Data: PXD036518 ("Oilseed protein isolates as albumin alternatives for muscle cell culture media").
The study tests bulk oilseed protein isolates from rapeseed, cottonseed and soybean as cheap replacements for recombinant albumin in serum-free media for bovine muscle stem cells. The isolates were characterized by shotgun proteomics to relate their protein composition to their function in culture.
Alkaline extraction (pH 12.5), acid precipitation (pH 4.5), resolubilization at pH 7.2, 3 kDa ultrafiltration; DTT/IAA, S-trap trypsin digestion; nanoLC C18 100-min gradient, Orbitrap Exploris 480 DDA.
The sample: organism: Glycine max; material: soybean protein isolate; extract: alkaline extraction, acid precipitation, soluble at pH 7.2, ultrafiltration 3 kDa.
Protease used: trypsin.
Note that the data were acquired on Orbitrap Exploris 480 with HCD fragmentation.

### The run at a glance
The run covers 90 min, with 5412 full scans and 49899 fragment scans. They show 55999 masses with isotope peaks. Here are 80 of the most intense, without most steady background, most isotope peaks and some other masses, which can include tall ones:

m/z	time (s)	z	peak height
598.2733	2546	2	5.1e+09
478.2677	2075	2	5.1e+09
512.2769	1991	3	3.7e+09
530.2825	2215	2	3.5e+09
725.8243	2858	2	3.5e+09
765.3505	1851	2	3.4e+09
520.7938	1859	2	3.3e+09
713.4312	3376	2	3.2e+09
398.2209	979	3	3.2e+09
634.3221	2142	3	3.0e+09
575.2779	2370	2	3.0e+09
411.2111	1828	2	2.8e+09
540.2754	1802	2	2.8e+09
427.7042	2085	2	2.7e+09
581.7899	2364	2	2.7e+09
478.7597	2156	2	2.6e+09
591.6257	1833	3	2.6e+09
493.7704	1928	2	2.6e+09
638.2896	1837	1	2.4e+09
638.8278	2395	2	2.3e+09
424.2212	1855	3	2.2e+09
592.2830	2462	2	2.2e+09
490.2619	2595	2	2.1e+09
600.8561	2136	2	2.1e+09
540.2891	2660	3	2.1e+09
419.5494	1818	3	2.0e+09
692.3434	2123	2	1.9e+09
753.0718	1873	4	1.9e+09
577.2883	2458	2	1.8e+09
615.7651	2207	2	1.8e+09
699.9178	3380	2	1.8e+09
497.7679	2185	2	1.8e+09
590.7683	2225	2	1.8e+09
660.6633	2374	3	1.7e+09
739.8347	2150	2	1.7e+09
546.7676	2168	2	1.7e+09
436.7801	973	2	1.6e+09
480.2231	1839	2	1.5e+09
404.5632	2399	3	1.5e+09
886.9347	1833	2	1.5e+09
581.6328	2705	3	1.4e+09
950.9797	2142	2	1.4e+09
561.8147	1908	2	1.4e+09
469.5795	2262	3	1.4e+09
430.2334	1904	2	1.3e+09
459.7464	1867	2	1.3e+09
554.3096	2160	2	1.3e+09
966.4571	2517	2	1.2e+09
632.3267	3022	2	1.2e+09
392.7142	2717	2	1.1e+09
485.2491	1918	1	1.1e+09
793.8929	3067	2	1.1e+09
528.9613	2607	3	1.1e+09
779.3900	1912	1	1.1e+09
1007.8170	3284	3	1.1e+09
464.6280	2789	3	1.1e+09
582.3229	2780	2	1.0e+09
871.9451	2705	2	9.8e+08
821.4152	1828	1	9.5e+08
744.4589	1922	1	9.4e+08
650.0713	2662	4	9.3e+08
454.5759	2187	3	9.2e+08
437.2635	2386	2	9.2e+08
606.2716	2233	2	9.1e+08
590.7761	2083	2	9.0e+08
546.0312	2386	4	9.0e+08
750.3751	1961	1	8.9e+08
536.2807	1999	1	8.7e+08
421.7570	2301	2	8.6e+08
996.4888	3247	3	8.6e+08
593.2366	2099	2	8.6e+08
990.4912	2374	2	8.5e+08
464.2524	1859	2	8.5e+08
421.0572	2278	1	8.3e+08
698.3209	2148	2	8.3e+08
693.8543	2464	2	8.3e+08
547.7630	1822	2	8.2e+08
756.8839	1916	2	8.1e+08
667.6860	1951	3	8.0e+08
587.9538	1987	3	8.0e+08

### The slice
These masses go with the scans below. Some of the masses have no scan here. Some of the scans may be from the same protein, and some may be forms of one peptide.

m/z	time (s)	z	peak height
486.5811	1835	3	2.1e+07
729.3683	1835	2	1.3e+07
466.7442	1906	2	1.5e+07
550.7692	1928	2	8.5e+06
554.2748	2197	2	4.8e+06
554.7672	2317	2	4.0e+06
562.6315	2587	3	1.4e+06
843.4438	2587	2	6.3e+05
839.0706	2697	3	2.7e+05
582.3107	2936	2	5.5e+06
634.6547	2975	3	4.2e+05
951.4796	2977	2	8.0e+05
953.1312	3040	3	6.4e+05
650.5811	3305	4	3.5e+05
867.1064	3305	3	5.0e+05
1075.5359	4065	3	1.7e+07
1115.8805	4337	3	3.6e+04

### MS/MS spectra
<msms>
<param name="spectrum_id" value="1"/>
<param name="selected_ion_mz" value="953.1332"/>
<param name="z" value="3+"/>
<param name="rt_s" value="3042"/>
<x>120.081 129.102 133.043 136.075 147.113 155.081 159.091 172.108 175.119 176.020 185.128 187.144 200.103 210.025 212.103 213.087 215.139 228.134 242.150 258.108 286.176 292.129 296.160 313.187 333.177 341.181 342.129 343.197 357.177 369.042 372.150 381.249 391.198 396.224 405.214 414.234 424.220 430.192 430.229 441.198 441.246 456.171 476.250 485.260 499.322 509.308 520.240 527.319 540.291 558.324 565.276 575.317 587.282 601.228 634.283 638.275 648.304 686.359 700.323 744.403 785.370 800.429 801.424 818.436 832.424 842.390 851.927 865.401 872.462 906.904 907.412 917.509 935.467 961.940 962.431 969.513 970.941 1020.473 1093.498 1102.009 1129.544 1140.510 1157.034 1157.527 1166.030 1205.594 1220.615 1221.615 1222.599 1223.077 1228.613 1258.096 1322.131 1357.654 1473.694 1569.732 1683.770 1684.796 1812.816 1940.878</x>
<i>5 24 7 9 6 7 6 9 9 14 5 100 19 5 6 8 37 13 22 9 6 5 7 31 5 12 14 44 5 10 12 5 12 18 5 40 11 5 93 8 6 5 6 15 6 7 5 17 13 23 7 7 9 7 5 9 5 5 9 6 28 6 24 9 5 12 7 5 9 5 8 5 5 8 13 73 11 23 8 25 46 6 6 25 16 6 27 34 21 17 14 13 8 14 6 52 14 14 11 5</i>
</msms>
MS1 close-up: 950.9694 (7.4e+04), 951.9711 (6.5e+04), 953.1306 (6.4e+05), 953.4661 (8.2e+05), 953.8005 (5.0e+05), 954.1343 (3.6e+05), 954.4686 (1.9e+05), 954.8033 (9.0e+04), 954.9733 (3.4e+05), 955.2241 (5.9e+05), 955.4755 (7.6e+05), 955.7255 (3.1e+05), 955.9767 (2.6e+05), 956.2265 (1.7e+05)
Likeliest peptide: TLQALQYVQENPDEVC[+57.0215]PAGWKPGEK
Probability correct: 0.99
Protein: thioredoxin-dependent peroxiredoxin (LOC100817464, A0A0R4J2P7)
Labelled peaks:
187.144  a2
430.229  y4
969.513  y9
1569.732  y14
1129.544  y10
343.197  b3
414.234  b4
215.139  b2
313.187  internal LQA
785.370  y14 2+
1157.527  y20-NH3 2+
1102.009  y19 2+
801.424  y7
129.102  y1-H2O
558.324  y5
1020.473  y18 2+
242.150  internal LQ
200.103  internal QA
396.224  b4-H2O
527.319  b5
1166.030  y20 2+
485.260  y9 2+
342.129  internal PDE
1683.770  y15
1357.654  y12
1228.613  y11
540.291  internal PAGWK
228.134  internal VQ
1258.096  y22 2+
962.431  y17-NH3 2+
842.390  y15 2+
372.150  internal QEN
391.198  internal QYV
970.941  y17 2+
1812.816  y16
258.108  internal QE
818.436  b7
872.462  y8
172.108  internal QA-CO
136.075  Imm-Y
1322.131  y23 2+
961.940  y17-H2O 2+
1093.498  y19-NH3 2+
441.198  internal PDEV
213.087  internal PD
565.276  y10 2+
509.308  b5-H2O
155.081  internal PG
133.043  Imm-C(cam)
601.228  internal PDEVC[+57.0215]
476.250  internal ALQY
800.429  b7-H2O
441.246  internal QALQ
159.091  Imm-W
744.403  y6
1157.034  y20-H2O 2+
212.103  internal NP
147.113  y1
499.322  a5
405.214  internal LQY
1940.878  y17
185.128  internal AL
292.129  internal QY
520.240  internal YVQE
917.509  b8
357.177  internal VQE
456.171  internal ENPD
333.177  y3

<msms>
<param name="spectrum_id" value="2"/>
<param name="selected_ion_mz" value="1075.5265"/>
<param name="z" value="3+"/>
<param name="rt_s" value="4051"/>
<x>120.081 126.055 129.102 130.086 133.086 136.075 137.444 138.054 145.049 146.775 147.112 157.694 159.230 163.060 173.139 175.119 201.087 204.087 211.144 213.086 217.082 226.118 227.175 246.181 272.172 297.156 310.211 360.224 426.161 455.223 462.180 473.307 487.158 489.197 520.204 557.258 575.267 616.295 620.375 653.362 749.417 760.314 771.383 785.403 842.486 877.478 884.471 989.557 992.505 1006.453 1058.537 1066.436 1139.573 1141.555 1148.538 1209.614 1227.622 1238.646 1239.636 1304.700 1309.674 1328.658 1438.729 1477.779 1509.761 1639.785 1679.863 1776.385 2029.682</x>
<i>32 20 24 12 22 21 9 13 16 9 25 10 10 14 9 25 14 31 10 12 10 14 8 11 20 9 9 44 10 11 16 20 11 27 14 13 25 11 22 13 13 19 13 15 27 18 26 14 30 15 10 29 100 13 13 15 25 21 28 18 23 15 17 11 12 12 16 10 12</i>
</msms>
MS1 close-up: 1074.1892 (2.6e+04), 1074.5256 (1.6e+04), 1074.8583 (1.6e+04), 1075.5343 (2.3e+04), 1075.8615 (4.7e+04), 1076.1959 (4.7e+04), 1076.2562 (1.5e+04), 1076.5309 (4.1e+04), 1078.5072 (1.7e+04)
Likeliest peptide: ASSSELPLVGNTAPDFEAEAVFDQEFINVK
Probability correct: 0.99
Protein: thioredoxin-dependent peroxiredoxin (LOC100817464, A0A0R4J2P7)
Labelled peaks:
1139.573  y9
360.224  y3
120.081  Imm-F
992.505  y8
489.197  internal PDFE
884.471  b9
147.112  y1
575.267  b6
1227.622  b13
129.102  y1-H2O
1309.674  y11
620.375  y5
1238.646  y10
473.307  y4
877.478  y7
1438.729  y12
462.180  b5
1209.614  b13-H2O
785.403  b8
201.087  internal EA
520.204  internal FDQE
749.417  y6
557.258  b6-H2O
1509.761  y13
213.086  internal PD
130.086  y1-NH3
246.181  y2
211.144  internal LP
217.082  internal SE
310.211  internal PLV

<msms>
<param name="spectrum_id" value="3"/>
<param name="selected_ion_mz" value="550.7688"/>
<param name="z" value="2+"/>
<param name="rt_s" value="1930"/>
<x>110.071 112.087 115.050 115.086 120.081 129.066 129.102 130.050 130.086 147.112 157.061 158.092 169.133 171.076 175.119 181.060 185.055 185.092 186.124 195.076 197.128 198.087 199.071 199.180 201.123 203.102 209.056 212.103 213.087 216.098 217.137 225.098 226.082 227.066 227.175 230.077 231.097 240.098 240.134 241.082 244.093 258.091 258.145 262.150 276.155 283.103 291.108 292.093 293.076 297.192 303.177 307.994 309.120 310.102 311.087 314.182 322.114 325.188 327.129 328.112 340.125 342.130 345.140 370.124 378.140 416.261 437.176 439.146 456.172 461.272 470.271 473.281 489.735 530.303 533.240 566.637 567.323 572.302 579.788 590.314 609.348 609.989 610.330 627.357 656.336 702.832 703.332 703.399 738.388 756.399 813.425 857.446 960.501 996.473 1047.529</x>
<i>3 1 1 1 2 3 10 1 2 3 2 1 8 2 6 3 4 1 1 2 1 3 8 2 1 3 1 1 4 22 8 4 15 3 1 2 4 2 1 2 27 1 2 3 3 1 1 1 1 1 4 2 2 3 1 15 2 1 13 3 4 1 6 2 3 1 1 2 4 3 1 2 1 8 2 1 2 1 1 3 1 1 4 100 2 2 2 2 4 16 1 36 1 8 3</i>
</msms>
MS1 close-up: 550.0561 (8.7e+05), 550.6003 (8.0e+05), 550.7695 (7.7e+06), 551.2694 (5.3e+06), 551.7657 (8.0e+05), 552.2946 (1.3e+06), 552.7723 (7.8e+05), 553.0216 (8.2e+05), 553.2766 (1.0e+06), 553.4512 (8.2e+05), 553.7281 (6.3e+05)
Likeliest peptide: NETEPGGLGAR
Probability correct: 0.99
Protein: SMP domain-containing protein (LOC100809281, I1L849)
Labelled peaks:
627.357  y7
857.446  y9
244.093  b2
216.098  a2
756.399  y8
314.182  y7 2+
226.082  b2-H2O
327.129  b3-H2O
530.303  y6
175.119  y1
345.140  b3
738.388  y8-H2O
213.087  internal ET-H2O
610.330  y7-NH3
231.097  internal ET
303.177  y3
456.172  b4-H2O
227.066  b2-NH3
328.112  b3-NH3
129.066  internal GA
203.102  internal ET-CO
473.281  y5
212.103  internal PGG
115.050  internal GG
158.092  y1-NH3
416.261  y4
325.188  internal PGGL
112.087  Imm-R-NH3
Probable co-eluting peptide: IMDNQSEQLEGKEK (3+, m/z 550.26): y1 147.112, y2 276.155, y4 461.272, y5 590.314, y6 703.399, y8 960.501, y9 1047.529

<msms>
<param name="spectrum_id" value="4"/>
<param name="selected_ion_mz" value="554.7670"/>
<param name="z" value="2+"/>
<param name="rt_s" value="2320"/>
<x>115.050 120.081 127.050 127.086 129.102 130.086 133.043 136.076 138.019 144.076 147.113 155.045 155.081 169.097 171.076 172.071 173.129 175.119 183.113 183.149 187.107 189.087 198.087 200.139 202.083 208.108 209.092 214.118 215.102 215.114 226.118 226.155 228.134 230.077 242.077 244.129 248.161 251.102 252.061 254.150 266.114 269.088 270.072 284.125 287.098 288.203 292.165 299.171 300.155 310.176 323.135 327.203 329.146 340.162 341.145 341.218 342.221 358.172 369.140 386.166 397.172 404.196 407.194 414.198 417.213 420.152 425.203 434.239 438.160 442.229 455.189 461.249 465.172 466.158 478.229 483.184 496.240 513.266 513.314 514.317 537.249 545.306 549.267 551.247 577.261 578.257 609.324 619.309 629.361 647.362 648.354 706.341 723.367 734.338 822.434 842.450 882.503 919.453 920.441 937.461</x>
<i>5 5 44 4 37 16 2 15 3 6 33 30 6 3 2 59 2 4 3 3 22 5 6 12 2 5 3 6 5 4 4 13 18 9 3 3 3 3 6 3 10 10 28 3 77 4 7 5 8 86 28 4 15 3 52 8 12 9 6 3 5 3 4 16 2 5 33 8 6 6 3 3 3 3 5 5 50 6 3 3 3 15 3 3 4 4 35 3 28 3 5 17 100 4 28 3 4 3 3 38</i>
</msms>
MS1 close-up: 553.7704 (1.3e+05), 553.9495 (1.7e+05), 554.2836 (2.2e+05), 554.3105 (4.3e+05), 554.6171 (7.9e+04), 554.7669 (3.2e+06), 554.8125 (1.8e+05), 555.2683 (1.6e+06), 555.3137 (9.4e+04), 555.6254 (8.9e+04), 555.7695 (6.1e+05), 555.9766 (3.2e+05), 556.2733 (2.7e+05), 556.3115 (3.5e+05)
Likeliest peptide: GNDVNLADYK
Probability correct: 0.99
Protein: Glutathione peroxidase (LOC100306570, C6SZX7) (or a close relative)
Labelled peaks:
723.367  y6
310.176  y2
287.098  b3
172.071  b2
496.240  y4
937.461  y8
129.102  y1-H2O
609.324  y5
425.203  y3
147.113  y1
155.045  b2-NH3
822.434  y7
270.072  b3-NH3
187.107  internal DV-CO
228.134  internal NL
706.341  y6-NH3
414.198  internal NLAD
130.086  y1-NH3
136.076  Imm-Y
329.146  internal NDV
200.139  internal NL-CO
269.088  b3-H2O
230.077  internal ND
358.172  a4
300.155  internal LAD
292.165  y2-H2O
144.076  a2
442.229  internal DVNL
369.140  b4-NH3
214.118  internal VN
215.102  internal DV
299.171  internal NLA
478.229  y4-H2O
483.184  b5-NH3
407.194  y3-H2O
327.203  internal VNL
919.453  y8-H2O
386.166  b4
920.441  y8-NH3
202.083  internal ND-CO

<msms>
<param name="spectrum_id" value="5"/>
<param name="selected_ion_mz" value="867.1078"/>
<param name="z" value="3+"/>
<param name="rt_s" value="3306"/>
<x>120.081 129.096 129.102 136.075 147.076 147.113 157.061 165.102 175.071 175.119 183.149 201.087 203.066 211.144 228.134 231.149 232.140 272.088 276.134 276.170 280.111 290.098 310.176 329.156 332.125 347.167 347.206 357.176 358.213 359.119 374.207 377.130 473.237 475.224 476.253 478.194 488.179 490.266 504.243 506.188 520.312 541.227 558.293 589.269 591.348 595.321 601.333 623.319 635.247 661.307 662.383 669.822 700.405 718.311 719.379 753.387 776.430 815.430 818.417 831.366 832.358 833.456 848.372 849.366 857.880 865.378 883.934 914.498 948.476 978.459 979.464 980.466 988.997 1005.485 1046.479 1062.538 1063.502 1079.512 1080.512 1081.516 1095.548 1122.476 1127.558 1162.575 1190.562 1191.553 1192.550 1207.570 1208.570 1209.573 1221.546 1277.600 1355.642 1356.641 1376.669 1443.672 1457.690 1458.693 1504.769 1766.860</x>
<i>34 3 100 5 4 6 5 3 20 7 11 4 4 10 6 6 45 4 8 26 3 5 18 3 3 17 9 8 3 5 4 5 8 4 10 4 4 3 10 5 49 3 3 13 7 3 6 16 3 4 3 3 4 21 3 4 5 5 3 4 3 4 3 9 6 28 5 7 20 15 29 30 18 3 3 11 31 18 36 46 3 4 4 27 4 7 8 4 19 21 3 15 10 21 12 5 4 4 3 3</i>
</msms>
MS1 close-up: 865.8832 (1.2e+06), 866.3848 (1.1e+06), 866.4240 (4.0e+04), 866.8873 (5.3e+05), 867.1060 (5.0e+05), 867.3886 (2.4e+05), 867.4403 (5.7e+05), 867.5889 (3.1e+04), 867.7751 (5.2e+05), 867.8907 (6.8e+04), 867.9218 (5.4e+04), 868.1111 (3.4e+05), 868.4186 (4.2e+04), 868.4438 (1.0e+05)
Likeliest peptide: FKAEFPIFDKVDVN[+0.9840]GDNAAPLYK
Probability correct: 0.99
Protein: Glutathione peroxidase (LOC100306570, C6SZX7)
Labelled peaks:
129.102  y1-H2O
520.312  y4
1080.512  b20-NH3 2+
120.081  Imm-F
1063.502  y10
1162.575  y11
276.170  b2
948.476  y9
310.176  y2
988.997  y18 2+
623.319  b5
1277.600  y12
1376.669  y13
1062.538  y19 2+
476.253  b4
347.206  b3
473.237  internal PIFD
591.348  y5
601.333  internal PIFDK
147.113  y1
883.934  y16 2+
776.430  y7
136.075  Imm-Y
147.076  y2-NH3 2+
374.207  internal PLY
833.456  b7
700.405  internal PIFDKV
595.321  a5
358.213  internal FPI
1766.860  y16
719.379  b12 2+
662.383  y6
165.102  b3-H2O 2+
1095.548  b9
1504.769  y14
1046.479  y10-NH3
490.266  internal FDKV

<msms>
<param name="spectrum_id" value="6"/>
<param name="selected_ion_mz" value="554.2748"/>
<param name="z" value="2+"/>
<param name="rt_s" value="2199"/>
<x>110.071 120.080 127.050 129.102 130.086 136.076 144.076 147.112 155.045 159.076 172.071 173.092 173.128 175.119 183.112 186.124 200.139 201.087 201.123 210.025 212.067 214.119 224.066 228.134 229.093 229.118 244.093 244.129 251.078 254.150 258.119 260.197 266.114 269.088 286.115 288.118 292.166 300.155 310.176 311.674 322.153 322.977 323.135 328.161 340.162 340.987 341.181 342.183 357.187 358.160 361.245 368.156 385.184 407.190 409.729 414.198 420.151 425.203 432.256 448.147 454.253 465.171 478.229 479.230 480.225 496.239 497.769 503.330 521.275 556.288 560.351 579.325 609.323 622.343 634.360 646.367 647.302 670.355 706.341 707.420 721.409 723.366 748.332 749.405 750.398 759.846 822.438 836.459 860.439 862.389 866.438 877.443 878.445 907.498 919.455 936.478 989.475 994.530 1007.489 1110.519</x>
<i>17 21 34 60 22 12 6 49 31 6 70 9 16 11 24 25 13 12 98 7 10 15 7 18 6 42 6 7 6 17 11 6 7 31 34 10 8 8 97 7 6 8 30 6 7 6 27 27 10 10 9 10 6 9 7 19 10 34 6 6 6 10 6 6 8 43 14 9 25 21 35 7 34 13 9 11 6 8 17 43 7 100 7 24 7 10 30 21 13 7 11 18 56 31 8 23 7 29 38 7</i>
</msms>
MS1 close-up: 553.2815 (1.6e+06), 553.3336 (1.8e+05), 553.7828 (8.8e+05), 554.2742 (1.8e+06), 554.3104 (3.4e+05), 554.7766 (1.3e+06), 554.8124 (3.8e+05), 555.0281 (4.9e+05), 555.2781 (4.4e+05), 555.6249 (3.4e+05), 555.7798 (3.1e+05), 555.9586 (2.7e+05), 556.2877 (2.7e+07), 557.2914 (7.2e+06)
Likeliest peptide: GNNVNLADYK
Probability correct: 0.99
Protein: Glutathione peroxidase (LOC100306570, C6SZX7)
Labelled peaks:
723.366  y6
310.176  y2
172.071  b2
129.102  y1-H2O
147.112  y1
496.239  y4
425.203  y3
609.323  y5
286.115  b3
269.088  b3-NH3
155.045  b2-NH3
822.438  y7
936.478  y8
130.086  y1-NH3
414.198  internal NLAD
706.341  y6-NH3
136.076  Imm-Y
258.119  a3
368.156  b4-NH3
357.187  a4
407.190  y3-H2O
919.455  y8-NH3
300.155  internal LAD
292.166  y2-H2O
144.076  a2
328.161  internal NNV
385.184  b4
478.229  y4-H2O
Probable co-eluting peptide: LSAEFGSLRK (2+, m/z 554.31): b2 201.123, y4 503.330, y5 560.351, y6 707.420, y7 836.459, y8 907.498, y9 994.530

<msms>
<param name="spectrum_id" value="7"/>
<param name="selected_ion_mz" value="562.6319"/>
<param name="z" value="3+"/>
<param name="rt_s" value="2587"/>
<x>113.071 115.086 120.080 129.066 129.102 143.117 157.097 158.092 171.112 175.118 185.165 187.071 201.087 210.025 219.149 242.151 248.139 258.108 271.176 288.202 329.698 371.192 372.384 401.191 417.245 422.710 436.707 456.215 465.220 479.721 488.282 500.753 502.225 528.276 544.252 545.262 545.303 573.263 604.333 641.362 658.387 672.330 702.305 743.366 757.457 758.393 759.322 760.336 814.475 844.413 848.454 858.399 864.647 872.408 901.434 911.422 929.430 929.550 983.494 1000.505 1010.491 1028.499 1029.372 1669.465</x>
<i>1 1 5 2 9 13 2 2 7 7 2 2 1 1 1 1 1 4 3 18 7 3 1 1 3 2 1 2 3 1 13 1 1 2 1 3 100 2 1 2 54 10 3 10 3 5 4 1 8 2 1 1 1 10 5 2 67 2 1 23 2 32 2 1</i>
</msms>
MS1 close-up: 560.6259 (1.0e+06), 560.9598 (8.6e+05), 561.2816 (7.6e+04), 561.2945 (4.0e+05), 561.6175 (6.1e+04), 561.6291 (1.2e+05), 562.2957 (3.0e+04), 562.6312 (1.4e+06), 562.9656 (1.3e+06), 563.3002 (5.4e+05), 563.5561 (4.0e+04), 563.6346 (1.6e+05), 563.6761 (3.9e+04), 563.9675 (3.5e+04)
Likeliest peptide: AVTREDAEGVIGAELR
Probability correct: 0.99
Protein: SMP domain-containing protein (LOC100809281, I1L849)
Labelled peaks:
545.303  y5
929.430  b9
658.387  y6
1028.499  b10
1000.505  a10
288.202  y2
488.282  y4
143.117  a2
743.366  b7
672.330  b6
872.408  b8
129.102  internal GV-CO
814.475  y8
175.118  y1
171.112  b2
329.698  y6 2+
758.393  y14 2+
901.434  a9
258.108  internal AEG
417.245  y3
757.457  y7
465.220  b9 2+
371.192  internal IGAE
271.176  y2-NH3
1010.491  b10-H2O
187.071  internal DA
158.092  y1-NH3
844.413  a8
456.215  b9-H2O 2+
641.362  y6-NH3
528.276  y5-NH3
911.422  b9-H2O
129.066  internal GA
157.097  internal GV
201.087  internal AE
502.225  internal TRED
436.707  b8 2+
242.151  internal IGA

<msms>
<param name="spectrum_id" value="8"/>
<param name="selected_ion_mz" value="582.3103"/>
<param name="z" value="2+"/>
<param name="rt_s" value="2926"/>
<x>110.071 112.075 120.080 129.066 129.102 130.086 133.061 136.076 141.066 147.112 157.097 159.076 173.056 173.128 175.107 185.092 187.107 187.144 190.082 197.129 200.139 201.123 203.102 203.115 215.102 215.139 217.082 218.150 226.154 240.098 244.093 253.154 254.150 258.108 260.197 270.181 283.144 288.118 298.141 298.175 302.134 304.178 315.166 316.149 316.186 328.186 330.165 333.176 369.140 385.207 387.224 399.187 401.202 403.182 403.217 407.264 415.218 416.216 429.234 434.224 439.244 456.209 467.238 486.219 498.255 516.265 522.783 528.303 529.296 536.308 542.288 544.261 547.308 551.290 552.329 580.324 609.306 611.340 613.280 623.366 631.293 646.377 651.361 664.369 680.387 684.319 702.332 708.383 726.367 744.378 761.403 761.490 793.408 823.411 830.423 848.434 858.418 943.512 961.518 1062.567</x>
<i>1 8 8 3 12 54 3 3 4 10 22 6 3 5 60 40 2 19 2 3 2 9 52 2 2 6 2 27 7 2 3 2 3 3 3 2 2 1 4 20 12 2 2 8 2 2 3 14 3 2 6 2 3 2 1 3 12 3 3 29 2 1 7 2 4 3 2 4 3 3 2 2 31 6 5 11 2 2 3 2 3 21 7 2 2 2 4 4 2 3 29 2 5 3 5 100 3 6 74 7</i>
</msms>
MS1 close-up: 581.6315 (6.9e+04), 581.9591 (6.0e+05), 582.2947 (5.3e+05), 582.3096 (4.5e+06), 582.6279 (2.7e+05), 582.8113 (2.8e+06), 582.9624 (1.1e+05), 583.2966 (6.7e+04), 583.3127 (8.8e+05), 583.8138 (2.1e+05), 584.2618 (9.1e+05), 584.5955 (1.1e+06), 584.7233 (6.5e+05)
Likeliest peptide: TTLSDVLTDAK
Probability correct: 0.99
Protein: SMP domain-containing protein (LOC100809281, I1L849)
Labelled peaks:
848.434  y8
961.518  y9
175.107  a2
130.086  y1-NH3
203.102  b2
185.092  b2-H2O
547.308  y5
761.403  y7
434.224  y4
218.150  y2
646.377  y6
298.175  b3-H2O
187.144  internal TL-CO
333.176  y3
302.134  internal SDV
415.218  internal LSDV
129.102  y1-H2O
147.112  y1
201.123  y2-NH3
316.149  y3-NH3
1062.567  y10
215.139  internal TL
943.512  y9-H2O
830.423  y8-H2O
330.165  internal LTD
401.202  internal LTDA
197.129  internal TL-H2O
744.378  y7-NH3
429.234  internal DVLT
529.296  y5-H2O
416.216  y4-H2O
200.139  y2-H2O
215.102  internal DV
522.783  y10-H2O 2+
187.107  internal DV-CO
315.166  y3-H2O
217.082  internal TD
328.186  internal DVL
316.186  b3
385.207  b4-H2O
403.217  b4
288.118  internal TDA

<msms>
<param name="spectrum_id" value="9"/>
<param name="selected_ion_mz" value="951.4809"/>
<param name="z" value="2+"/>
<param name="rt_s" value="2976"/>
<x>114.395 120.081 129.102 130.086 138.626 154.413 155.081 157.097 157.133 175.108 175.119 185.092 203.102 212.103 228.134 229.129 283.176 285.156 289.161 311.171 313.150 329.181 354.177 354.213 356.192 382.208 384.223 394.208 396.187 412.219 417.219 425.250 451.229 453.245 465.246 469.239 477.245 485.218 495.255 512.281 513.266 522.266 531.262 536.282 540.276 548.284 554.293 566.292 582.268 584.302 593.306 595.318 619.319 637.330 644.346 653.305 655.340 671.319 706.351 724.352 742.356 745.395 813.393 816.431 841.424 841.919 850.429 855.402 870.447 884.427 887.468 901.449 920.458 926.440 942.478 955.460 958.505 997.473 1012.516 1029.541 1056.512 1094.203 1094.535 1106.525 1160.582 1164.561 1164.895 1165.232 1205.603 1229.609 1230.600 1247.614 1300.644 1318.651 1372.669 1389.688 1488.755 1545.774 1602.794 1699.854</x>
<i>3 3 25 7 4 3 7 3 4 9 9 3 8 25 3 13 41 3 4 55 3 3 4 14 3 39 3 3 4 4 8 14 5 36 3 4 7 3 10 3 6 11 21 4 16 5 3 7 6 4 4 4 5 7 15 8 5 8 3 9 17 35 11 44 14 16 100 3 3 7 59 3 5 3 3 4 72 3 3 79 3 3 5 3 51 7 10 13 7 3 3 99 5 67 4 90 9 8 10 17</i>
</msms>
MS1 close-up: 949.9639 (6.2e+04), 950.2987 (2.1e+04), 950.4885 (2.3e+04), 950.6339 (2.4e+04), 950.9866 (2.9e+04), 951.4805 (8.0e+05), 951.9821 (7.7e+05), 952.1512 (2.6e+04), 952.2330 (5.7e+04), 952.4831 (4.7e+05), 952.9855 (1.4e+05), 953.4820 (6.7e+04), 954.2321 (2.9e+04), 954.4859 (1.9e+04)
Likeliest peptide: TTPGGVAASMAAAATLNQNR
Probability correct: 0.99
Protein: SMP domain-containing protein (LOC100809281, I1L849)
Labelled peaks:
850.429  y18 2+
1247.614  y12
1389.688  y14
1029.541  y10
958.505  y9
1318.651  y13
887.468  y8
311.171  internal PGGV
1160.582  y11
816.431  y7
382.208  internal PGGVA
453.245  internal PGGVAA
745.395  y6
212.103  internal PGG
129.102  internal GV-CO
531.262  y4
1699.854  y18
841.919  y18-NH3 2+
644.346  y5
841.424  y18-H2O 2+
495.255  b6-H2O
1602.794  y17
1488.755  y15
175.108  a2
175.119  y1
203.102  b2
1545.774  y16
417.219  y3
637.330  b8-H2O
155.081  internal PG
566.292  b7-H2O
513.266  b6
655.340  b8
1300.644  y13-H2O
289.161  y2
396.187  b5-H2O
584.302  b7
1372.669  y14-NH3
356.192  internal LNQ
157.097  internal GV
228.134  internal LN
1229.609  y12-H2O
329.181  internal TLN
855.402  b10-H2O
997.473  b12-H2O
285.156  internal GGVA
1012.516  y10-NH3
926.440  b11-H2O
942.478  precursor-H2O 2+
313.150  internal TPGG
870.447  y8-NH3
185.092  b2-H2O

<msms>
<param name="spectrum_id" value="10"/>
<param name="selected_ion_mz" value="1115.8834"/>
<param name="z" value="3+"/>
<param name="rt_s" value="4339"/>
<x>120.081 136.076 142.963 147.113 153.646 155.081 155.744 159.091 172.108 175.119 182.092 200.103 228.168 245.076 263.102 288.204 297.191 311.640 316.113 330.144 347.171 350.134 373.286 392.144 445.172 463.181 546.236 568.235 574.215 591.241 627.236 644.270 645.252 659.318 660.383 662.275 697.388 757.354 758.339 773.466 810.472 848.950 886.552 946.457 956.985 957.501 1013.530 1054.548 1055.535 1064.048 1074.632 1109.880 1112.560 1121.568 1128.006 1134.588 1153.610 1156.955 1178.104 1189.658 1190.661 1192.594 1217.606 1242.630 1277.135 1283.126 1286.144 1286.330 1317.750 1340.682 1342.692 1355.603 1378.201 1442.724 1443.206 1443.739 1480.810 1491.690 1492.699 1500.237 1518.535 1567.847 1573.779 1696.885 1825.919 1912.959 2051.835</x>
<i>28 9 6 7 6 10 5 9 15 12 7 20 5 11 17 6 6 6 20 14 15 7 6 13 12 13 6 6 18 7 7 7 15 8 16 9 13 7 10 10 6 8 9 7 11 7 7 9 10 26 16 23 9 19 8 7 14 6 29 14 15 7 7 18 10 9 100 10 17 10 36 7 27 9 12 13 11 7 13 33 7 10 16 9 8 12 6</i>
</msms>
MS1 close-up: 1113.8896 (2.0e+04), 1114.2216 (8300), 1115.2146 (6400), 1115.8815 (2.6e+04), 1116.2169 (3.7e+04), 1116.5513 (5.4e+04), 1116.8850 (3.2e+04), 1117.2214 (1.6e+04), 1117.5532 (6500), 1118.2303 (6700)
Likeliest peptide: QAFDEAISELDTLSEESYKDSTLIMQLLR
Probability correct: 0.99
Protein: 14-3-3-like protein C (GF14C, Q96452)
Labelled peaks:
1286.144  y22 2+
1342.692  y23 2+
1500.237  y26 2+
1178.104  y20 2+
120.081  Imm-F
1378.201  y24 2+
1064.048  y18 2+
1109.880  precursor-H2O 3+
316.113  internal DEA
200.103  b2
1121.568  y19 2+
1242.630  y21 2+
574.215  b5-NH3
263.102  internal FD
1317.750  y11
1074.632  y9
660.383  y5
1573.779  y27 2+
645.252  b6-NH3
172.108  a2
347.171  b3
1190.661  y10 isotope
1189.658  y10
330.144  b3-NH3
392.144  internal FDE
463.181  internal AFDE
445.172  b4-NH3
1912.959  y16
175.119  y1
956.985  y16 2+
245.076  internal DE
1480.810  y12
758.339  b7-NH3
773.466  y6
1277.135  y22-H2O 2+
1567.847  y13
1055.535  y18-NH3 2+
1696.885  y14
662.275  b6
136.076  Imm-Y
1112.560  y19-H2O 2+
886.552  y7
1442.724  y25 2+
848.950  y14 2+
1128.006  b20-NH3 2+
1825.919  y15
1013.530  y17 2+
182.092  b2-H2O
644.270  b6-H2O
757.354  b7-H2O
591.241  b5
288.204  y2

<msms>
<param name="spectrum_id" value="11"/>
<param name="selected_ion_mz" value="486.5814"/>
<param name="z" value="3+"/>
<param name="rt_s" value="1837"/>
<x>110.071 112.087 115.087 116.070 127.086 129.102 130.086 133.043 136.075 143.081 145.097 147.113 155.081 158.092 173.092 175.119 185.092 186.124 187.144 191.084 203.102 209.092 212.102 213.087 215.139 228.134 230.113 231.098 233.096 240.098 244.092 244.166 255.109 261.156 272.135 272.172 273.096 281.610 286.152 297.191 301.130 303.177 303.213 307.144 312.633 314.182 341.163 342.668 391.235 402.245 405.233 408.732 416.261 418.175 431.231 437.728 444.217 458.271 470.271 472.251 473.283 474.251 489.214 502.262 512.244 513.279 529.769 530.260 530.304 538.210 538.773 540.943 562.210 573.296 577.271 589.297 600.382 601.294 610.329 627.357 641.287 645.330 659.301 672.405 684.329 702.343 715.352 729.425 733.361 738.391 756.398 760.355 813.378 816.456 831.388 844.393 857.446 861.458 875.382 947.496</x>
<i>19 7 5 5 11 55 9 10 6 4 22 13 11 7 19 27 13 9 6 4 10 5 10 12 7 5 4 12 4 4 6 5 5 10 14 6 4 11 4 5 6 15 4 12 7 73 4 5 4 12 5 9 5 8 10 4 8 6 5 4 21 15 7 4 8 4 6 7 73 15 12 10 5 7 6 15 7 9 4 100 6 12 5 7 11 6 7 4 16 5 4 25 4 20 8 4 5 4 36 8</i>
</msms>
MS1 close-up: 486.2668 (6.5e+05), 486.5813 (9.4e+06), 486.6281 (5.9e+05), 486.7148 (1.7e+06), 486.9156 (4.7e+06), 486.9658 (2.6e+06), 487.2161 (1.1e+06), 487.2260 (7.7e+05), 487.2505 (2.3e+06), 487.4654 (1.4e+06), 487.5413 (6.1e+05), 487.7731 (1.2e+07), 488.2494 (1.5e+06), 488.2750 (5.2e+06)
Against scan 3, the neutral mass is about 357.20 Da heavier. Shared peaks include that scan's y3, y4, y5, y6, y7, y7 2+, y8 and y9. Shifted by that mass: that scan's b2 to 601.294 (b6 here), b3 to 702.343 (b7 here).
Likeliest peptide: ATGKNETEPGGLGAR
Probability correct: 0.99
Protein: SMP domain-containing protein (LOC100809281, I1L849)
Labelled peaks:
627.357  y7
314.182  y7 2+
530.304  y6
175.119  y1
145.097  a2
473.283  y5
173.092  b2
303.177  y3
231.098  internal ET
213.087  internal ET-H2O
684.329  b7-H2O
155.081  b2-H2O
212.102  b3-H2O
203.102  internal ET-CO
186.124  internal GK
601.294  b6
831.388  b8
573.296  a6
112.087  Imm-R-NH3
158.092  y1-NH3
702.343  b7
244.092  internal NE
342.668  b7-H2O 2+
738.391  y8-H2O
857.446  y9
416.261  y4
228.134  internal GGL
472.251  b5
610.329  y7-NH3
230.113  b3
756.398  y8
286.152  y3-NH3
513.279  y6-NH3
813.378  b8-H2O

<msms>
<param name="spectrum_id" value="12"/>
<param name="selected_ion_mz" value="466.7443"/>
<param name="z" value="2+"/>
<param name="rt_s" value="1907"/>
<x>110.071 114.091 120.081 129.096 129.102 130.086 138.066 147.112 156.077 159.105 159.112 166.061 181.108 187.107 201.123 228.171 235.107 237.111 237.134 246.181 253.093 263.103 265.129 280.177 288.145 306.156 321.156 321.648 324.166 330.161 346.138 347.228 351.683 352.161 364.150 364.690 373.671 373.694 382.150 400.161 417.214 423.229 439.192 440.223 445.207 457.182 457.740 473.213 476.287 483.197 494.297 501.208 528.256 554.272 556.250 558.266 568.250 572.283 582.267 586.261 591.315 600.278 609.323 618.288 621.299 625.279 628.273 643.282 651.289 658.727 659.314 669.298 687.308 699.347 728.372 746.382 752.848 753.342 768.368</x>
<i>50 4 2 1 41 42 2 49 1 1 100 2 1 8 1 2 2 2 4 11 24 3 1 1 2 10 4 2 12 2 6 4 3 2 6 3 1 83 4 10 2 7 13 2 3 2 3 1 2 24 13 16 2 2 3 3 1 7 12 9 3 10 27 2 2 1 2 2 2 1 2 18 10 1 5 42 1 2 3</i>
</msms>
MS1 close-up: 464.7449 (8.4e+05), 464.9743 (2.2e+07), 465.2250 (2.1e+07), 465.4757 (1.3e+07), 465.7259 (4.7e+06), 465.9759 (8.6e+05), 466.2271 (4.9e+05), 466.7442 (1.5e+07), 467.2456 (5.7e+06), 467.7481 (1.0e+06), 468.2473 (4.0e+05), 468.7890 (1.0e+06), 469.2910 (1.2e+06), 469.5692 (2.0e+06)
Likeliest peptide: SVHDFTVK
Probability correct: 0.99
Protein: Glutathione peroxidase (LOC100306570, C6SZX7)
Labelled peaks:
159.112  a2
373.694  y6 2+
110.071  Imm-H
147.112  y1
130.086  y1-NH3
746.382  y6
129.102  y1-H2O
609.323  y5
253.093  internal HD
669.298  b6-H2O
501.208  internal HDFT
494.297  y4
439.192  b4
324.166  b3
246.181  y2
687.308  b6
400.161  internal HDF
306.156  b3-H2O
586.261  b5
187.107  b2
423.229  y7 2+
364.150  internal DFT
346.138  internal DFT-H2O
728.372  y6-H2O
347.228  y3
237.134  internal VH
364.690  y6-H2O 2+
263.103  internal DF
457.740  precursor-H2O 2+
768.368  b7-H2O
591.315  y5-H2O
558.266  a5
476.287  y4-H2O
120.081  Imm-F
235.107  internal DF-CO
659.314  a6
228.171  y2-H2O
352.161  internal VHD
201.123  internal TV
568.250  b5-H2O

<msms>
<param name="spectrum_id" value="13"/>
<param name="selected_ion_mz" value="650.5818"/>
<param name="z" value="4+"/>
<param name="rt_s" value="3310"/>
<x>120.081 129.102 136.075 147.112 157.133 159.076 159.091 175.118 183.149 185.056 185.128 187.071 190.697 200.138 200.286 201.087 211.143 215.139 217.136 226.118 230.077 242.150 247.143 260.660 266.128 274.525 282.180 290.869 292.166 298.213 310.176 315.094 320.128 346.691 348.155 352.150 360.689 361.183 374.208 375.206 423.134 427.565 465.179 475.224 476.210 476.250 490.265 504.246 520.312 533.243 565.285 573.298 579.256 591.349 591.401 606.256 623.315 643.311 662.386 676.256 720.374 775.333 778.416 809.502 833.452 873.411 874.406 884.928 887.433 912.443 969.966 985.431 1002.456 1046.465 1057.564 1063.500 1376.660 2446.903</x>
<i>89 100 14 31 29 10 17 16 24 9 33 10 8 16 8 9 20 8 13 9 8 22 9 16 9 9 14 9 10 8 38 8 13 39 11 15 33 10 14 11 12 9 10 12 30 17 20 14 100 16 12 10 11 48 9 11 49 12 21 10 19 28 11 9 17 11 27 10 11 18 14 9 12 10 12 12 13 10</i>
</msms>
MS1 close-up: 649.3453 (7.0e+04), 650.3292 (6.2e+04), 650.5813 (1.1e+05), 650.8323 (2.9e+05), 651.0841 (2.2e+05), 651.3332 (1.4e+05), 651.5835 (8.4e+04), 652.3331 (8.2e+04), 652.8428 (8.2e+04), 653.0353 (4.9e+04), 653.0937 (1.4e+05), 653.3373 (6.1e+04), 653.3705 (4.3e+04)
Same neutral mass as scan 5, at another charge and at about the same time. Recurring here: that scan's b7, y1, y2, y4, y5, y6, y10 and y13.
Likeliest peptide: FKAEFPIFDKVDVN[+0.9840]GDNAAPLYK
Probability correct: 0.90
Protein: Glutathione peroxidase (LOC100306570, C6SZX7)
Labelled peaks:
129.102  y1-H2O
520.312  y4
120.081  Imm-F
623.315  b5
591.349  y5
310.176  y2
360.689  b6 2+
147.112  y1
662.386  y6
490.265  internal FDKV
720.374  b6
912.443  b16 2+
476.250  b4
833.452  b7
260.660  y4 2+
136.075  Imm-Y
282.180  internal APL
374.208  internal PLY
1376.660  y13
1063.500  y10
348.155  internal AEF
292.166  y2-H2O

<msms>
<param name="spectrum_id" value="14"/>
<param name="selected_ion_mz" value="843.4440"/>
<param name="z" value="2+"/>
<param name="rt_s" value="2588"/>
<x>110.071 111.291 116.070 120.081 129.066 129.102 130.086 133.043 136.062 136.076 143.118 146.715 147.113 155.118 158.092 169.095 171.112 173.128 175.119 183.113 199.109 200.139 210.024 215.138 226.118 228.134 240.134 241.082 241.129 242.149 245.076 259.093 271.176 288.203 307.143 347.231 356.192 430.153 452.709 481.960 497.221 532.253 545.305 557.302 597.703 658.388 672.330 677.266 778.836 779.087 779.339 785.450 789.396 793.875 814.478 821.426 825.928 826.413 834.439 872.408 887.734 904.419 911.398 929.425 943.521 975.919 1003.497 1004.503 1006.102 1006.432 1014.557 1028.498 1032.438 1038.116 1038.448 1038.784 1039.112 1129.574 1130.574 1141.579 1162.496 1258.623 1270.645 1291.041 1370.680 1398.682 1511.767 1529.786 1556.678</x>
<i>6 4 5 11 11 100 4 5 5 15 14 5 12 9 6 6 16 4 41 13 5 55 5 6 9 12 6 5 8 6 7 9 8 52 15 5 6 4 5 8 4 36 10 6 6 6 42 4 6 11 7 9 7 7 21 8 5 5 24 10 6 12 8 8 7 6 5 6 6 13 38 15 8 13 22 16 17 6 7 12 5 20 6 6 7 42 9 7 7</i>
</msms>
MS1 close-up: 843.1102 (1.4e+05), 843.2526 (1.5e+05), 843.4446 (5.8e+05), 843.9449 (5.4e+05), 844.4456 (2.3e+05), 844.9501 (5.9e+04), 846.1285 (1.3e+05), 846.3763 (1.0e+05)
The same neutral mass as scan 7, in a different charge state and at about the same time. Recurring here: scan 7's b8, b9, b10, y1, y2, y5, y6 and y8.
Likeliest peptide: AVTREDAEGVIGAELR
Probability correct: 0.99
Protein: SMP domain-containing protein (LOC100809281, I1L849)
Labelled peaks:
288.203  y2
1398.682  b14
672.330  b6
175.119  y1
1014.557  y10
834.439  precursor-H2O 2+
814.478  y8
1258.623  y12
171.112  b2
1028.498  b10
143.118  a2
1141.579  b11
872.408  b8
545.305  y5
1511.767  b15
929.425  b9
271.176  y2-NH3
943.521  y9
1130.574  y11 isotope
1370.680  a14
1129.574  y11
242.149  internal IGA
658.388  y6
158.092  y1-NH3
557.302  b5

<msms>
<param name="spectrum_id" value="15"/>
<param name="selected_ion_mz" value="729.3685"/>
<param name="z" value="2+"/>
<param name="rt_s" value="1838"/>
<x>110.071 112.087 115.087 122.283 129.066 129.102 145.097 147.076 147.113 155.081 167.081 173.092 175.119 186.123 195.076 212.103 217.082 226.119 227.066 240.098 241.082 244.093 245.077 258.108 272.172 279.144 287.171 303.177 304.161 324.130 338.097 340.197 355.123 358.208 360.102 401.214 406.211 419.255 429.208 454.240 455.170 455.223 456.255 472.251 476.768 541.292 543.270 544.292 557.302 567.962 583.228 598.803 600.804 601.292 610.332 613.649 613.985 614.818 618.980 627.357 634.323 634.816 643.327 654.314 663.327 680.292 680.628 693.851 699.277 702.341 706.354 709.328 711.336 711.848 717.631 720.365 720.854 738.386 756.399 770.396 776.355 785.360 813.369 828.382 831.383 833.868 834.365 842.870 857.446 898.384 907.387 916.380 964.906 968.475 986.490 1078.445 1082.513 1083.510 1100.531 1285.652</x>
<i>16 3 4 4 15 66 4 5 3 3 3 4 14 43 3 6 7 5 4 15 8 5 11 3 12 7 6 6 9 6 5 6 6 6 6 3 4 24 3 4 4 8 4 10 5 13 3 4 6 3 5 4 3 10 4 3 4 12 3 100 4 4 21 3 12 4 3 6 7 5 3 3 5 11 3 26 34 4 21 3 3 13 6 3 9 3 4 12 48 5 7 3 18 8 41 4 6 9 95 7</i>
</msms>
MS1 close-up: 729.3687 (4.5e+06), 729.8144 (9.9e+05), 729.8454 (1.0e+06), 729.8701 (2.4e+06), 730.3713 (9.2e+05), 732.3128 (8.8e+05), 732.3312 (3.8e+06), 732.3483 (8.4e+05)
Same neutral mass as scan 11, at another charge and at about the same time. Recurring here: that scan's b6, b7, b8, y1, y3, y7, y8 and y9.
Likeliest peptide: ATGKNETEPGGLGAR
Probability correct: 0.99
Protein: SMP domain-containing protein (LOC100809281, I1L849)
Labelled peaks:
627.357  y7
1100.531  y11
857.446  y9
186.123  internal GK
986.490  y10
720.854  precursor-NH3 2+
720.365  precursor-H2O 2+
756.399  y8
643.327  y13 2+
129.066  internal GA
175.119  y1
614.818  y12 2+
472.251  b5
601.292  b6
1083.510  y11-NH3
831.383  b8
455.223  b5-NH3
968.475  y10-H2O
1285.652  y13
303.177  y3
358.208  b4
693.851  y14 2+
813.369  b8-H2O
212.103  b3-H2O
340.197  b4-H2O
1082.513  y11-H2O
287.171  internal TGK
702.341  b7
244.093  internal NE
145.097  a2
610.332  y7-NH3
454.240  b5-H2O
173.092  b2
634.816  y13-NH3 2+
456.255  y5-NH3
738.386  y8-H2O
634.323  y13-H2O 2+
401.214  internal TGKN
112.087  Imm-R-NH3
155.081  b2-H2O
429.208  internal GKNE

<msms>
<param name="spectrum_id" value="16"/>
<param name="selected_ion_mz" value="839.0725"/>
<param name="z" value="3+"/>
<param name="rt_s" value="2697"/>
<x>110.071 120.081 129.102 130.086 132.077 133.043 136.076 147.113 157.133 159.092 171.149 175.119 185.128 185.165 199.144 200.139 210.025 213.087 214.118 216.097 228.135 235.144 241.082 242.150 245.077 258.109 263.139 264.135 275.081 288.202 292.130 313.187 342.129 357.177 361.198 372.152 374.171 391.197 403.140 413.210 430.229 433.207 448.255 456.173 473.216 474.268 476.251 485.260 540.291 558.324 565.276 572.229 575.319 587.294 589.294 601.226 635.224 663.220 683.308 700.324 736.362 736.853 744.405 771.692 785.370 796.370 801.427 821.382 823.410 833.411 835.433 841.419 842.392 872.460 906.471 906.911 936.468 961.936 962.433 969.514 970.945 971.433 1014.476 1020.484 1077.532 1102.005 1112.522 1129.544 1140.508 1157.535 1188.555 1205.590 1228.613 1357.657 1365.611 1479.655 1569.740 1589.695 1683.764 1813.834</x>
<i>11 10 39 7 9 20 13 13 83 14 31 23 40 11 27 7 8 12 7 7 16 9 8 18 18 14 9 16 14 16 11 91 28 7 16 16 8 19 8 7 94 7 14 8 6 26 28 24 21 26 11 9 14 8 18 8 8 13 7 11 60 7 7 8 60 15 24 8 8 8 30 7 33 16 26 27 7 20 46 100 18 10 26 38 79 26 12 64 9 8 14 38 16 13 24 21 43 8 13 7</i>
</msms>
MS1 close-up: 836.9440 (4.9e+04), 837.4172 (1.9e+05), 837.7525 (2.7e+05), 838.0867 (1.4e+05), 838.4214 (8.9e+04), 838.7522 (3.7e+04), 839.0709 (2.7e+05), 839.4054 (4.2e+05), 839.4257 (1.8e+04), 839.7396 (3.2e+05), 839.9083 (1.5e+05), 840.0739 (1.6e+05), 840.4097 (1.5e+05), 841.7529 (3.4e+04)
Against scan 1, this peptide measures about 342.18 Da lighter. Shared peaks include that scan's y12, y14, y14 2+, y15, y15 2+, y17 2+, y18 2+ and y19 2+. Moved by the same mass: that scan's b7 to 476.251 (b4 here), b8 to 575.319 (b5 here).
Likeliest peptide: ALQYVQENPDEVC[+57.0215]PAGWKPGEK
Probability correct: 0.90
Protein: thioredoxin-dependent peroxiredoxin (LOC100817464, A0A0R4J2P7)
Labelled peaks:
969.514  y9
430.229  y4
313.187  b3
157.133  a2
1129.544  y10
785.370  y14 2+
962.433  y17-NH3 2+
1569.740  y14
185.128  b2
129.102  y1-H2O
1020.484  y18 2+
842.392  y15 2+
342.129  internal PDE
476.251  b4
906.911  y16 2+
1102.005  y19 2+
558.324  y5
801.427  y7
485.260  y9 2+
540.291  internal PAGWK
133.043  Imm-C(cam)
961.936  y17-H2O 2+
391.197  internal QYV
242.150  internal LQ
970.945  y17 2+
245.077  internal DE
372.152  internal QEN
228.135  internal VQ
264.135  internal QY-CO
1228.613  y11
872.460  y8
258.109  internal QE
448.255  a4
575.319  b5
159.092  Imm-W
1683.764  y15
136.076  Imm-Y
1357.657  y12
147.113  y1
1112.522  y10-NH3
213.087  internal PD
292.130  internal QY
565.276  y10 2+
235.144  internal YV-CO
263.139  internal YV
1157.535  y20-NH3 2+
456.173  internal ENPD
601.226  internal PDEVC[+57.0215]
744.405  y6
200.139  internal VQ-CO
357.177  internal VQE
736.853  y13 2+
130.086  y1-NH3

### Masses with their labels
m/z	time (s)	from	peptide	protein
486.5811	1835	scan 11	ATGKNETEPGGLGAR	SMP domain-containing protein (I1L849)
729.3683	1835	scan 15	ATGKNETEPGGLGAR	SMP domain-containing protein (I1L849)
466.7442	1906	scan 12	SVHDFTVK	Glutathione peroxidase (C6SZX7)
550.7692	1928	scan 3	NETEPGGLGAR	SMP domain-containing protein (I1L849)
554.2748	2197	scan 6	GNNVNLADYK	Glutathione peroxidase (C6SZX7)
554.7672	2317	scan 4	GNDVNLADYK	Glutathione peroxidase (C6SZX7) (or a close relative)
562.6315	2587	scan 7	AVTREDAEGVIGAELR	SMP domain-containing protein (I1L849)
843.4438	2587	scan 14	AVTREDAEGVIGAELR	SMP domain-containing protein (I1L849)
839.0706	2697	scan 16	ALQYVQENPDEVC[+57.0215]PAGWKPGEK	thioredoxin-dependent peroxiredoxin (A0A0R4J2P7)
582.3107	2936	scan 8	TTLSDVLTDAK	SMP domain-containing protein (I1L849)
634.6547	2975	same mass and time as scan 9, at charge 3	TTPGGVAASMAAAATLNQNR	SMP domain-containing protein (I1L849)
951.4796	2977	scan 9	TTPGGVAASMAAAATLNQNR	SMP domain-containing protein (I1L849)
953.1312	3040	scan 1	TLQALQYVQENPDEVC[+57.0215]PAGWKPGEK	thioredoxin-dependent peroxiredoxin (A0A0R4J2P7)
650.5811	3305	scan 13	FKAEFPIFDKVDVN[+0.9840]GDNAAPLYK	Glutathione peroxidase (C6SZX7)
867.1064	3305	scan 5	FKAEFPIFDKVDVN[+0.9840]GDNAAPLYK	Glutathione peroxidase (C6SZX7)
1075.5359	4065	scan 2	ASSSELPLVGNTAPDFEAEAVFDQEFINVK	thioredoxin-dependent peroxiredoxin (A0A0R4J2P7)
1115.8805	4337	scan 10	QAFDEAISELDTLSEESYKDSTLIMQLLR	GF14C

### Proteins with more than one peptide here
- Scans 1, 2 and 16: 3 peptides of thioredoxin-dependent peroxiredoxin (LOC100817464, A0A0R4J2P7). These scans cover residues 61-90 and 220-244 of its 260 residues.
- Scans 3, 7, 8, 9, 11, 14 and 15: 5 peptides of SMP domain-containing protein (LOC100809281, I1L849). These scans cover residues 166-180, 198-208, 216-231 and 238-257 of its 262 residues.
- Scans 4, 5, 6, 12 and 13: 4 peptides of Glutathione peroxidase (LOC100306570, C6SZX7). These scans cover residues 9-16, 20-29 and 93-115 of its 167 residues. 1 of the peptides could also come from a close relative.